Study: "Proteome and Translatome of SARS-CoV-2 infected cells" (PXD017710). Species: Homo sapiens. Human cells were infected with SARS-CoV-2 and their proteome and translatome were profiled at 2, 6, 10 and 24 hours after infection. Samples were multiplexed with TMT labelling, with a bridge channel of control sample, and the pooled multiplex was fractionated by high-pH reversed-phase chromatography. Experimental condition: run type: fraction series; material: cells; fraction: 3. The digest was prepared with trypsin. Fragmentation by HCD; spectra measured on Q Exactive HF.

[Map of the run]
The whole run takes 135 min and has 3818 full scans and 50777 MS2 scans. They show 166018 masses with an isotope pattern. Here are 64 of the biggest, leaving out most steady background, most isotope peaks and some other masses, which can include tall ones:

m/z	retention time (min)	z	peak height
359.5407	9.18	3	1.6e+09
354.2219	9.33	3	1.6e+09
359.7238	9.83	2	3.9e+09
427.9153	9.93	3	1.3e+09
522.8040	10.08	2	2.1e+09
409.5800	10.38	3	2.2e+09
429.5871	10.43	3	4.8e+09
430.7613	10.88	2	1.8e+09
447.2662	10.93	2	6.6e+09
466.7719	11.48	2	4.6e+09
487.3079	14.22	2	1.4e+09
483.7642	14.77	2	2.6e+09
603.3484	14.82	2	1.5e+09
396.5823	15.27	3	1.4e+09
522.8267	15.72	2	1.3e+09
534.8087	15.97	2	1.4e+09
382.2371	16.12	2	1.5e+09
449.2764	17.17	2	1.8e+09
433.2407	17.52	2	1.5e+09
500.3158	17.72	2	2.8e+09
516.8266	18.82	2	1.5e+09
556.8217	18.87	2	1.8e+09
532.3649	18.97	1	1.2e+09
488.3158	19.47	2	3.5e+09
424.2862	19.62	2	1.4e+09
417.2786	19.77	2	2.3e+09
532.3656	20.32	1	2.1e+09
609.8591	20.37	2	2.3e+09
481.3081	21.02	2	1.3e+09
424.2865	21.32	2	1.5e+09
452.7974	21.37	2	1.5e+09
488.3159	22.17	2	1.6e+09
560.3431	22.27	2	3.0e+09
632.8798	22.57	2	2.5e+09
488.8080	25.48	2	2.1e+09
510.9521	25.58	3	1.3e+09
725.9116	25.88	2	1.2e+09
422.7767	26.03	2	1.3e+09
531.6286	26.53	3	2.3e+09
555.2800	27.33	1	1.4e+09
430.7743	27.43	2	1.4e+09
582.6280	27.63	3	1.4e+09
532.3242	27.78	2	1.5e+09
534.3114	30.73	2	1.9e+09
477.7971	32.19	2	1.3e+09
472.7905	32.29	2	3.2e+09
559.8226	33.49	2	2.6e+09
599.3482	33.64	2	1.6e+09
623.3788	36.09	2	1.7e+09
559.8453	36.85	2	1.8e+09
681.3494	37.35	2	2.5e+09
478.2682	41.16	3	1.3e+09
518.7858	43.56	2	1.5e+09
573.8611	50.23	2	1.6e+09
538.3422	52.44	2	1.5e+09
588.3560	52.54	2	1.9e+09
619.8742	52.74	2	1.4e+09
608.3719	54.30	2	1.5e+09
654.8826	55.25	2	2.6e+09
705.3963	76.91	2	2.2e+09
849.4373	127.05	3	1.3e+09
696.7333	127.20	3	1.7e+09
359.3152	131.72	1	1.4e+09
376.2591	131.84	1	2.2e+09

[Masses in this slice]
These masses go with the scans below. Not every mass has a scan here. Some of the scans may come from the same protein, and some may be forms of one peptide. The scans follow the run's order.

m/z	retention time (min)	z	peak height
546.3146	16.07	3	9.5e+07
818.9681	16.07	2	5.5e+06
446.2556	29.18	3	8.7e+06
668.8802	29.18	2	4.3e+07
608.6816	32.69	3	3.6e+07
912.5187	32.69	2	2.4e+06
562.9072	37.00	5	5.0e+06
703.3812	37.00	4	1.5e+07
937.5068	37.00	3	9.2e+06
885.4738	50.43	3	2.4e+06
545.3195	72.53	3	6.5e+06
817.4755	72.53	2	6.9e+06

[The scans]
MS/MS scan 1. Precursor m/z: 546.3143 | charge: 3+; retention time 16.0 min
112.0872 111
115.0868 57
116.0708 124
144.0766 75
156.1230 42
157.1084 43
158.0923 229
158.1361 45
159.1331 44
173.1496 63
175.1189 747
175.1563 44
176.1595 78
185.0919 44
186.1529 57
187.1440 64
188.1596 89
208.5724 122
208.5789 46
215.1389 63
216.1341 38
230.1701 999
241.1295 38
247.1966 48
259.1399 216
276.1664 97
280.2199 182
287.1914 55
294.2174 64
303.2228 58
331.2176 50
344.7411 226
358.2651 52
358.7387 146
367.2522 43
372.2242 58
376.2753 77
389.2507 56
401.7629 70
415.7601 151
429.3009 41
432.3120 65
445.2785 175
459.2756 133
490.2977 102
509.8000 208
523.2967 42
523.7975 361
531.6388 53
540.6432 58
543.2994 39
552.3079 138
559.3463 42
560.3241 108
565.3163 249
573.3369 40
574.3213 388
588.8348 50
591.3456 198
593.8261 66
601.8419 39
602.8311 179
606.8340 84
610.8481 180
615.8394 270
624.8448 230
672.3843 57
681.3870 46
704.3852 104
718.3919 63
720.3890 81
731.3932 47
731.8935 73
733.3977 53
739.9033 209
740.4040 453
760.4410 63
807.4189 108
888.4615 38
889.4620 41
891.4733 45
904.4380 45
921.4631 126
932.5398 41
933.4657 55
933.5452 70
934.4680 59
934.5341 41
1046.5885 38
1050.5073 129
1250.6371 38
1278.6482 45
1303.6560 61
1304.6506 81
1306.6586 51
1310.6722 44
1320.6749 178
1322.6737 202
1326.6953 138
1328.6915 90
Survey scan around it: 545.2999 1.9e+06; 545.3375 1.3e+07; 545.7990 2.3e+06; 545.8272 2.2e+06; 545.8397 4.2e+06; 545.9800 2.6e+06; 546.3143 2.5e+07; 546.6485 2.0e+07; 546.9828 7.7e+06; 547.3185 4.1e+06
ID: (tmt)-K(tmt)ENSETTLTR
Estimated confidence: very high, 99%
Explained peaks: 112.09 is immonium R-NH3, 157.11 is y1-H2O, 158.09 is y1-NH3, 175.12 is y1, 230.17 is intact tag, 259.14 is y2-NH3, 276.17 is y2, 294.22 is b1++, 358.74 is b2++, 372.22 is y3-NH3, 389.25 is y3, 415.76 is b3++, 459.28 is b4++, 490.30 is y4, 523.80 is b5++, 540.64 is p-NH3+++, 565.32 is b6-H2O++, 573.34 is y5-H2O, 574.32 is b6++, 591.35 is y5, 615.84 is b7-H2O++, 624.84 is b7++, 672.38 is b8-H2O++, 681.39 is b8++, 720.39 is y6, 807.42 is y7, 904.44 is y8-NH3, 921.46 is y8, 1046.59 is b5, 1050.51 is y9

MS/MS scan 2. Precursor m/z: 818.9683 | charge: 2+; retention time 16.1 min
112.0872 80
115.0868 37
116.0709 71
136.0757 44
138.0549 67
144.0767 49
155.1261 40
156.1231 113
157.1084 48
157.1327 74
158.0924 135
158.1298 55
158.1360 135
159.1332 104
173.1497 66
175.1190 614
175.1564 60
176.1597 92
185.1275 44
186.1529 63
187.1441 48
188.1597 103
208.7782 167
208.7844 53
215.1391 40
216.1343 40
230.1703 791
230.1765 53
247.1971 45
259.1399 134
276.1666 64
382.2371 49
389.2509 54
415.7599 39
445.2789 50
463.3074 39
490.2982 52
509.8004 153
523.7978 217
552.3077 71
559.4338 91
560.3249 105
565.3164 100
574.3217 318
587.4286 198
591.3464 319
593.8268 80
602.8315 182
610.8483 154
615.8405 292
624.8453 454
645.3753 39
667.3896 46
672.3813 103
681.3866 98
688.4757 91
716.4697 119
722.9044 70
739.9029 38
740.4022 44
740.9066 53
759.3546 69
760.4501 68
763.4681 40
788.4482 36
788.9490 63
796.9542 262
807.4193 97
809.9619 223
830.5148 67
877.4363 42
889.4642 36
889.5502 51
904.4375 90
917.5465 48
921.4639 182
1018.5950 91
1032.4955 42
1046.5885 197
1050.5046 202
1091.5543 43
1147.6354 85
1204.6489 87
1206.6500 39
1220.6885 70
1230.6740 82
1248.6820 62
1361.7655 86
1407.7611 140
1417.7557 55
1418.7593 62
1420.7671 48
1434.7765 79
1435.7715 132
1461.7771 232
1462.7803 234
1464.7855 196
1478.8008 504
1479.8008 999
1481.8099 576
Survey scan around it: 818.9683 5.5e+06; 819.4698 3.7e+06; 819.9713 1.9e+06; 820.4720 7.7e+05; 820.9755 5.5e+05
The same neutral mass as scan 1, at another charge and at about the same time. Recurring here: scan 1's y1, y2, y3, y4, y5, y7, y8 and y9.
ID: (tmt)-K(tmt)ENSETTLTR
Estimated confidence: very high, 99%
Explained peaks: 112.09 is immonium R-NH3, 157.11 is y1-H2O, 158.09 is y1-NH3, 175.12 is y1, 230.17 is intact tag, 259.14 is y2-NH3, 276.17 is y2, 389.25 is y3, 490.30 is y4, 523.80 is b5++, 559.43 is a1, 565.32 is b6-H2O++, 574.32 is b6++, 587.43 is b1, 591.35 is y5, 615.84 is b7-H2O++, 624.85 is b7++, 672.38 is b8-H2O++, 681.39 is b8++, 688.48 is a2, 716.47 is b2, 722.90 is b9-H2O++, 807.42 is y7, 809.96 is p-H2O++, 830.51 is b3, 889.55 is a4, 904.44 is y8-NH3, 917.55 is b4, 921.46 is y8, 1018.60 is a5, 1032.50 is y9-H2O, 1046.59 is b5, 1050.50 is y9, 1147.64 is b6, 1220.69 is a7, 1230.67 is b7-H2O, 1248.68 is b7, 1361.77 is b8

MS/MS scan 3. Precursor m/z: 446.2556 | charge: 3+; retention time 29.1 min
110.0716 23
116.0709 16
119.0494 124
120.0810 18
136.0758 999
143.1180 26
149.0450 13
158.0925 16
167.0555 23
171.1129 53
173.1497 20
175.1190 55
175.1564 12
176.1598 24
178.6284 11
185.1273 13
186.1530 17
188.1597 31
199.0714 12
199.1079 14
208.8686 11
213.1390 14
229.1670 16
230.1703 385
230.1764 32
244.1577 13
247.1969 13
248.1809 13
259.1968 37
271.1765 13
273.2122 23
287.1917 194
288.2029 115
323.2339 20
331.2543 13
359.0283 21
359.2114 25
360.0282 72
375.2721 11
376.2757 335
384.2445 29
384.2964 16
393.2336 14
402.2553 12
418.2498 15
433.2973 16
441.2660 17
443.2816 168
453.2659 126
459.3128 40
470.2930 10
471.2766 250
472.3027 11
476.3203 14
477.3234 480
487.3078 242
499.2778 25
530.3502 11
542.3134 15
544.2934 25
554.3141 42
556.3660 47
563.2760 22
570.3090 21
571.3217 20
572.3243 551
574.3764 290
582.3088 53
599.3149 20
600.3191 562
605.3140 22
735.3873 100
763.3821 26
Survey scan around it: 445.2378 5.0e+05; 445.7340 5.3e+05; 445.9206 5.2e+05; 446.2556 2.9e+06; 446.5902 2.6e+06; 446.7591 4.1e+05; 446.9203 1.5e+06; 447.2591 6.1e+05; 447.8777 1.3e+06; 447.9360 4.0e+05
ID: (tmt)-GPSEYPTK(tmt)
Estimated confidence: very high, 99%
Explained peaks: 136.08 is immonium Y, 171.11 is int PT-CO, 199.11 is int PT, 230.17 is intact tag, 259.20 is a1, 287.19 is b1, 376.28 is y1, 384.24 is b2, 443.28 is a3, 453.27 is b3-H2O, 459.31 is y2-H2O, 471.28 is b3, 477.32 is y2, 556.37 is y3-H2O, 572.32 is a4, 574.38 is y3, 582.31 is b4-H2O, 600.32 is b4, 735.39 is a5, 763.38 is b5

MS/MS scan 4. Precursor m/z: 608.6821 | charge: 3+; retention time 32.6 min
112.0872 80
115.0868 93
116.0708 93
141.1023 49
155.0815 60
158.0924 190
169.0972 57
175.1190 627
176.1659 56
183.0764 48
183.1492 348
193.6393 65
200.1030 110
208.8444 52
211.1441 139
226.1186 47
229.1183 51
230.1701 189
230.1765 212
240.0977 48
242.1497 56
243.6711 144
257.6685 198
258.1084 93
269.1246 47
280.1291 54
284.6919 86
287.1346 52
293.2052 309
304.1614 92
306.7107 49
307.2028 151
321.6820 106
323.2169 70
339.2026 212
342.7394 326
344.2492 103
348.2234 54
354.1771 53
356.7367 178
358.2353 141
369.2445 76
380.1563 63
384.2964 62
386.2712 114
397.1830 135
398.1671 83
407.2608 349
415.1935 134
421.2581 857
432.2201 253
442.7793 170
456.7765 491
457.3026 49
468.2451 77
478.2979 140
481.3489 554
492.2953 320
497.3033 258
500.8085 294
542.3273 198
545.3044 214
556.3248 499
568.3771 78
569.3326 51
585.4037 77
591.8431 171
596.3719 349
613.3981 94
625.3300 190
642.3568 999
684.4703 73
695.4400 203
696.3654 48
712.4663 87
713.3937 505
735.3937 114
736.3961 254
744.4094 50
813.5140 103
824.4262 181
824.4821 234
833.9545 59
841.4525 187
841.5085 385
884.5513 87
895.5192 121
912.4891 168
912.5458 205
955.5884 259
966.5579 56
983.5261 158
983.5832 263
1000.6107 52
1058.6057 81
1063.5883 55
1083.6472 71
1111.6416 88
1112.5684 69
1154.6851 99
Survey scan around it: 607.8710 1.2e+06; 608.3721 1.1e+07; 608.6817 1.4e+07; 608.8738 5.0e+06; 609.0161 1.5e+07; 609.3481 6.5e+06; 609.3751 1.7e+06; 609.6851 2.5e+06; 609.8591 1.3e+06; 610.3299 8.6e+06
ID: (tmt)-RQVVEAAQAPIQER
Estimated confidence: very high, 99%
Explained peaks: 112.09 is immonium R-NH3, 141.10 is int AP-CO, 158.09 is y1-NH3, 169.10 is int AP, 175.12 is y1, 183.15 is int PI-CO, 193.64 is b1++, 200.10 is int AQ, 211.14 is int PI, 229.12 is int VE, 230.17 is intact tag, 240.10 is int QE-H2O, 242.15 is int IQ, 257.67 is b2++, 258.11 is int QE, 287.13 is y2-NH3, 304.16 is y2, 307.20 is b3++, 321.68 is y5++, 339.20 is int PIQ, 348.22 is b4-NH3++, 356.74 is b4++, 386.27 is b1, 415.19 is y3-NH3, 421.26 is b5++, 432.22 is y3, 456.78 is b6++, 468.25 is int PIQE, 492.30 is b7++, 497.30 is b2-NH3, 545.30 is y4, 556.32 is b8++, 585.40 is a3, 591.84 is b9++, 596.37 is b3-NH3, 613.40 is b3, 625.33 is y5-NH3, 642.36 is y5, 684.47 is a4, 695.44 is b4-NH3, 696.37 is y6-NH3, 712.47 is b4, 713.39 is y6, 813.51 is a5, 824.43 is y7-NH3, 824.48 is b5-NH3, 841.45 is y7, 841.51 is b5, 884.55 is a6, 895.52 is b6-NH3, 912.49 is y8, 912.55 is b6, 955.59 is a7, 966.56 is b7-NH3, 983.53 is y9, 983.58 is b7, 1083.65 is a8, 1111.64 is b8, 1112.57 is y10

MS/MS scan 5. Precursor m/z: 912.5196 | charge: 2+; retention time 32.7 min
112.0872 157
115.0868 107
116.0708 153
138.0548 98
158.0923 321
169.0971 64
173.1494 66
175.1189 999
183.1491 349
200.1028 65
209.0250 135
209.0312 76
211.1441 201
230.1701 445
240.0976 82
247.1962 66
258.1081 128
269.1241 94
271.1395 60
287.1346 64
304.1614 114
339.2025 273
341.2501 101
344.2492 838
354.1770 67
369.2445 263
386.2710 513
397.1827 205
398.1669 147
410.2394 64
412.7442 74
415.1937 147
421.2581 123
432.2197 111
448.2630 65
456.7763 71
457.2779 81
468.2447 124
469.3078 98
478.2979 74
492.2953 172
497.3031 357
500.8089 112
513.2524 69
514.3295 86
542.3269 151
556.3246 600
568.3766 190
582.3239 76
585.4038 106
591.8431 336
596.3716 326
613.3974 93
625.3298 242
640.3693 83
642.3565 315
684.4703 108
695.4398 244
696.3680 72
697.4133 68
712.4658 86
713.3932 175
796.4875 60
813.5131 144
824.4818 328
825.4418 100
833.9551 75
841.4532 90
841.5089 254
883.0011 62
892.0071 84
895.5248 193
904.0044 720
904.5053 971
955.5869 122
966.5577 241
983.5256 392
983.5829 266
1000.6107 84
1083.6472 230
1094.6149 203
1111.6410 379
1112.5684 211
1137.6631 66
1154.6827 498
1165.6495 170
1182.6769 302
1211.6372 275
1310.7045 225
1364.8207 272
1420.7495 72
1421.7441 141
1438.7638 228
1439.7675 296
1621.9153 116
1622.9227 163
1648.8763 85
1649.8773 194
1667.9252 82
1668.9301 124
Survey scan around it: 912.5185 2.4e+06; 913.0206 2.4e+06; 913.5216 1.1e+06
Same neutral mass as scan 4, in a different charge state and at about the same time. Recurring here: scan 4's y1, y2, y3, y5, y6, y7, y9 and y10.
ID: (tmt)-RQVVEAAQAPIQER
Estimated confidence: very high, 99%
Explained peaks: 112.09 is immonium R-NH3, 158.09 is y1-NH3, 169.10 is int AP, 175.12 is y1, 183.15 is int PI-CO, 200.10 is int AQ, 211.14 is int PI, 230.17 is intact tag, 240.10 is int QE-H2O, 258.11 is int QE, 271.14 is int AAQ, 287.13 is y2-NH3, 304.16 is y2, 339.20 is int PIQ, 386.27 is b1, 410.24 is int QAPI, 415.19 is y3-NH3, 432.22 is y3, 468.24 is int PIQE, 492.30 is b7++, 497.30 is b2-NH3, 514.33 is b2, 556.32 is b8++, 585.40 is a3, 591.84 is b9++, 596.37 is b3-NH3, 613.40 is b3, 625.33 is y5-NH3, 640.37 is b10++, 642.36 is y5, 684.47 is a4, 695.44 is b4-NH3, 696.37 is y6-NH3, 712.47 is b4, 713.39 is y6, 813.51 is a5, 824.48 is b5-NH3, 841.45 is y7, 841.51 is b5, 895.52 is b6-NH3, 904.00 is p-NH3++, 904.51 is p-NH3++ isotope, 955.59 is a7, 966.56 is b7-NH3, 983.53 is y9, 983.58 is b7, 1083.65 is a8, 1094.61 is b8-NH3, 1111.64 is b8, 1112.57 is y10, 1154.68 is a9, 1165.65 is b9-NH3, 1182.68 is b9, 1211.64 is y11, 1310.70 is y12, 1420.75 is y13-H2O, 1421.74 is y13-NH3, 1438.76 is y13, 1439.77 is y13 isotope

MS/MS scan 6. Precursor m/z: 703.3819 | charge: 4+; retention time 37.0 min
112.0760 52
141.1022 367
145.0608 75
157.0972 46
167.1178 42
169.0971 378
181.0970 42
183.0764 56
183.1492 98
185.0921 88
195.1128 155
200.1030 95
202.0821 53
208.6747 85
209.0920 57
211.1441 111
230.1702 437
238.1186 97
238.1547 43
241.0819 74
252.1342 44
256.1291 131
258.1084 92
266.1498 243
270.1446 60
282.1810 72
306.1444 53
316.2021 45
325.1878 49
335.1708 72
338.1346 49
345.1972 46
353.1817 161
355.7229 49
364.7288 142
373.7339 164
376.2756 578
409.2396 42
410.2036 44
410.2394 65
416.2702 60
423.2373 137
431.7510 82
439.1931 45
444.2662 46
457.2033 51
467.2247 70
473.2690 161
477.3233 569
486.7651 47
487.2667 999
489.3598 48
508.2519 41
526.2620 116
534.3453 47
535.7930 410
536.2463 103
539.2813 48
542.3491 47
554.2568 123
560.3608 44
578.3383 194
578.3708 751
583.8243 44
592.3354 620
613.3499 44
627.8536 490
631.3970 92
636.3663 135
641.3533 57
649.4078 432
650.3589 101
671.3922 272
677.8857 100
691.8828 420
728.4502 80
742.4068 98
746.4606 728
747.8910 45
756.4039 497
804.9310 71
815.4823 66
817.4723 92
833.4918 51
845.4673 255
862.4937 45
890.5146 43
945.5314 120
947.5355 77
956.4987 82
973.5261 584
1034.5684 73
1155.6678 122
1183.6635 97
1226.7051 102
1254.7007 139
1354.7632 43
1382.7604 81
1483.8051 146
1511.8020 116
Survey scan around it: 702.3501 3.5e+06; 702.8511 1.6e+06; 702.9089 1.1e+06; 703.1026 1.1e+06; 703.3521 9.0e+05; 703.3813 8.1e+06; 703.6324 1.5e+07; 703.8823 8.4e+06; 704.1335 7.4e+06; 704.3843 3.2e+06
ID: (tmt)-RATASEQPLAQEPPASGGSPATTK(tmt)
Estimated confidence: very high, 99%
Explained peaks: 141.10 is int PA-CO, 145.06 is int SG, 157.10 is int SP-CO, 167.12 is int PP-CO, 169.10 is int PA, 183.15 is int PL-CO, 185.09 is int SP, 195.11 is int PP, 200.10 is int AQ, 202.08 is int SGG, 211.14 is int PL, 230.17 is intact tag, 238.12 is int PAS-H2O, 252.13 is int PAT-H2O, 256.13 is int PAS, 258.11 is int EQ, 266.15 is int PPA, 270.14 is int PAT, 282.18 is int PLA, 316.20 is y4-H2O++, 353.18 is int PPAS, 364.73 is y5-H2O++, 373.73 is y5++, 376.28 is y1, 410.20 is int PPASG, 410.24 is int QPLA, 423.24 is b6++, 457.20 is int PASGGS, 467.22 is int PPASGG, 477.32 is y2, 487.27 is b7++, 535.79 is b8++, 539.28 is int PLAQE, 560.36 is y3-H2O, 578.37 is y3, 583.82 is b9-NH3++, 592.34 is b9++, 627.85 is b10++, 631.40 is y4-H2O, 641.35 is y12-H2O++, 649.41 is y4, 650.36 is y12++, 691.88 is b11++, 728.45 is y5-H2O, 746.46 is y5, 747.89 is b12-NH3++, 756.40 is b12++, 804.93 is b13++, 815.48 is y6-H2O, 817.47 is a6, 833.49 is y6, 845.47 is b6, 890.51 is y7, 945.53 is a7, 947.54 is y8, 956.50 is b7-NH3, 973.53 is b7, 1034.57 is y9, 1155.67 is a9, 1183.66 is b9, 1226.71 is a10, 1254.70 is b10, 1354.76 is a11, 1382.76 is b11, 1483.81 is a12, 1511.80 is b12

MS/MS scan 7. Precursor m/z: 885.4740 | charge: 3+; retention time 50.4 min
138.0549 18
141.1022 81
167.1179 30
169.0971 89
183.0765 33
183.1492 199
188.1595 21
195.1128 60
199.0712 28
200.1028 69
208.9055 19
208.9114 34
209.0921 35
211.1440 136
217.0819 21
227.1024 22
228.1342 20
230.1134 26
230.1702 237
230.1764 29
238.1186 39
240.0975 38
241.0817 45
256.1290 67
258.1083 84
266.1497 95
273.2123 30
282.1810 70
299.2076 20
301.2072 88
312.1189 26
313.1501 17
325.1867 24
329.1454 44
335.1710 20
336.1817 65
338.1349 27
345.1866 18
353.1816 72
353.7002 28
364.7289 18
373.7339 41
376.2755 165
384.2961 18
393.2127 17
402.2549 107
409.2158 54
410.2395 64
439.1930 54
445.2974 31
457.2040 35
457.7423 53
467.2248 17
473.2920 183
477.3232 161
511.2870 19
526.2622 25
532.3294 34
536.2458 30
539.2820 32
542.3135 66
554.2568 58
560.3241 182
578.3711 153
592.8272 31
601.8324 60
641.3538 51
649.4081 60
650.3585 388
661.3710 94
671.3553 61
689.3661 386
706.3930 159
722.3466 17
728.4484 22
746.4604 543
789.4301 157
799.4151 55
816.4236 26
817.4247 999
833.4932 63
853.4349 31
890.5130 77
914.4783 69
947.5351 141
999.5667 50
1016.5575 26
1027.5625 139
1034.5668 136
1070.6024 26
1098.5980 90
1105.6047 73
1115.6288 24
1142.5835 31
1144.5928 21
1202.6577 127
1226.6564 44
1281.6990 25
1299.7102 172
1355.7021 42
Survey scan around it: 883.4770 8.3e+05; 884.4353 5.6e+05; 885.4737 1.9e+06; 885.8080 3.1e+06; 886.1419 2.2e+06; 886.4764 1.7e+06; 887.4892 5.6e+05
Relative to scan 6, the neutral mass is about 156.10 Da lighter. Recurring here: that scan's y4, y5, y5++, y6, y7, y8, y9 and y12++. Shifted by that mass: that scan's b6 to 689.37 (b5 here), b7 to 817.42 (b6 here), b9 to 1027.56 (b8 here), b10 to 1098.60 (b9 here), b11 to 1226.66 (b10 here).
ID: (tmt)-ATASEQPLAQEPPASGGSPATTK(tmt)
Estimated confidence: very high, 99%
Explained peaks: 141.10 is int PA-CO, 167.12 is int PP-CO, 169.10 is int PA, 183.15 is int PL-CO, 195.11 is int PP, 199.07 is int SE-H2O, 200.10 is int AQ, 209.09 is int EP-H2O, 211.14 is int PL, 217.08 is int SE, 227.10 is int EP, 230.11 is int EQ-CO, 230.17 is intact tag, 238.12 is int PAS-H2O, 240.10 is int EQ-H2O, 256.13 is int PAS, 258.11 is int EQ, 266.15 is int PPA, 273.21 is a1, 282.18 is int PLA, 301.21 is b1, 313.15 is int PASG, 329.15 is int AQE, 353.18 is int PPAS, 364.73 is y5-H2O++, 373.73 is y5++, 376.28 is y1, 402.25 is b2, 410.24 is int QPLA, 445.30 is a3, 457.20 is int PASGGS, 467.22 is int PPASGG, 473.29 is b3, 477.32 is y2, 532.33 is a4, 539.28 is int PLAQE, 542.31 is b4-H2O, 560.32 is b4, 578.37 is y3, 592.83 is y11-H2O++, 601.83 is y11++, 641.35 is y12-H2O++, 649.41 is y4, 650.36 is y12++, 661.37 is a5, 671.36 is b5-H2O, 689.37 is b5, 728.45 is y5-H2O, 746.46 is y5, 789.43 is a6, 799.42 is b6-H2O, 817.42 is b6, 833.49 is y6, 890.51 is y7, 914.48 is b7, 947.54 is y8, 999.57 is a8, 1016.56 is y9-H2O, 1027.56 is b8, 1034.57 is y9, 1070.60 is a9, 1098.60 is b9, 1105.60 is y10, 1202.66 is y11, 1226.66 is b10, 1281.70 is y12-H2O, 1299.71 is y12, 1355.70 is b11

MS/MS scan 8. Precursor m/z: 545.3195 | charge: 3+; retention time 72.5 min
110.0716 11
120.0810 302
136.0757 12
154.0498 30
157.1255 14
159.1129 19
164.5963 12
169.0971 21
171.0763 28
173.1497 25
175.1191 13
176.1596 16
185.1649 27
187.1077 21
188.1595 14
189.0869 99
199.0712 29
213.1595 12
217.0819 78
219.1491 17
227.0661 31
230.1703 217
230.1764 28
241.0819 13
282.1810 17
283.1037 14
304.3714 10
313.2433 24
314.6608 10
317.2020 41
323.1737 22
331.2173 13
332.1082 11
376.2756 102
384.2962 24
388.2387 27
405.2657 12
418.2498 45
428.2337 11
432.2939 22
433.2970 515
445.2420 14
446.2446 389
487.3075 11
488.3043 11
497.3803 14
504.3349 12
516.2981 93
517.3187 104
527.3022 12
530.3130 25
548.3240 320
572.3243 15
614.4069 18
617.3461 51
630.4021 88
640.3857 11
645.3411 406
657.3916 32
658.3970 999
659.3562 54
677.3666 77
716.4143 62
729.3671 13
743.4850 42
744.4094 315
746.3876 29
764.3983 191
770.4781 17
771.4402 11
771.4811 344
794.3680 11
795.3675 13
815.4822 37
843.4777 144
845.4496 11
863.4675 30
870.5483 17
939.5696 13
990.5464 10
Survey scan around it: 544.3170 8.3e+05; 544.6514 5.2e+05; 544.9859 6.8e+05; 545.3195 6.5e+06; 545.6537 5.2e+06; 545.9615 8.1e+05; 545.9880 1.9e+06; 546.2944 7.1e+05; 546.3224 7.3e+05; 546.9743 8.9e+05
ID: (tmt)-SEVLLVSEDGK(tmt)
Estimated confidence: very high, 99%
Explained peaks: 159.11 is int VS-CO, 169.10 is int VS-H2O, 185.16 is int VL-CO, 187.11 is int VS, 189.09 is int SE-CO, 199.07 is int SE-H2O, 213.16 is int VL, 217.08 is int SE, 230.17 is intact tag, 317.20 is b1, 332.11 is int SED, 376.28 is y1, 418.25 is a2, 428.23 is b2-H2O, 433.30 is y2, 446.24 is b2, 517.32 is a3, 527.30 is b3-H2O, 530.31 is y3-H2O, 548.32 is y3, 630.40 is a4, 640.39 is b4-H2O, 658.40 is b4, 659.36 is y4-H2O, 677.37 is y4, 743.49 is a5, 746.39 is y5-H2O, 764.40 is y5, 771.48 is b5, 845.45 is y6-H2O, 863.47 is y6, 870.55 is b6, 939.57 is b7-H2O

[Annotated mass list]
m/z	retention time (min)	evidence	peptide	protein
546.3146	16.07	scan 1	(tmt)-K(tmt)ENSETTLTR	LAD1
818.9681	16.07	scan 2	(tmt)-K(tmt)ENSETTLTR	LAD1
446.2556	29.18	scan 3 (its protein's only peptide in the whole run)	(tmt)-GPSEYPTK(tmt)	CLDN6 (rests on one peptide)
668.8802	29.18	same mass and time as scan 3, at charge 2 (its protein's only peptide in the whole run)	(tmt)-GPSEYPTK(tmt)	CLDN6 (rests on one peptide)
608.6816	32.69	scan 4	(tmt)-RQVVEAAQAPIQER	LAD1
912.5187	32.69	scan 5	(tmt)-RQVVEAAQAPIQER	LAD1
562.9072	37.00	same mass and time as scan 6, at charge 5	(tmt)-RATASEQPLAQEPPASGGSPATTK(tmt)	LAD1
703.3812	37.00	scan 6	(tmt)-RATASEQPLAQEPPASGGSPATTK(tmt)	LAD1
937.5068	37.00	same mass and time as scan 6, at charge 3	(tmt)-RATASEQPLAQEPPASGGSPATTK(tmt)	LAD1
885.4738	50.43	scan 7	(tmt)-ATASEQPLAQEPPASGGSPATTK(tmt)	LAD1
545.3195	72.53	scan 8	(tmt)-SEVLLVSEDGK(tmt)	NAGK
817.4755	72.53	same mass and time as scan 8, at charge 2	(tmt)-SEVLLVSEDGK(tmt)	NAGK

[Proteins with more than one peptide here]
- Scans 1, 2, 4, 5, 6 and 7: 4 peptides of Ladinin-1 (LAD1, O00515). These scans cover residues 99-112, 283-306 and 382-391 of its 517 residues.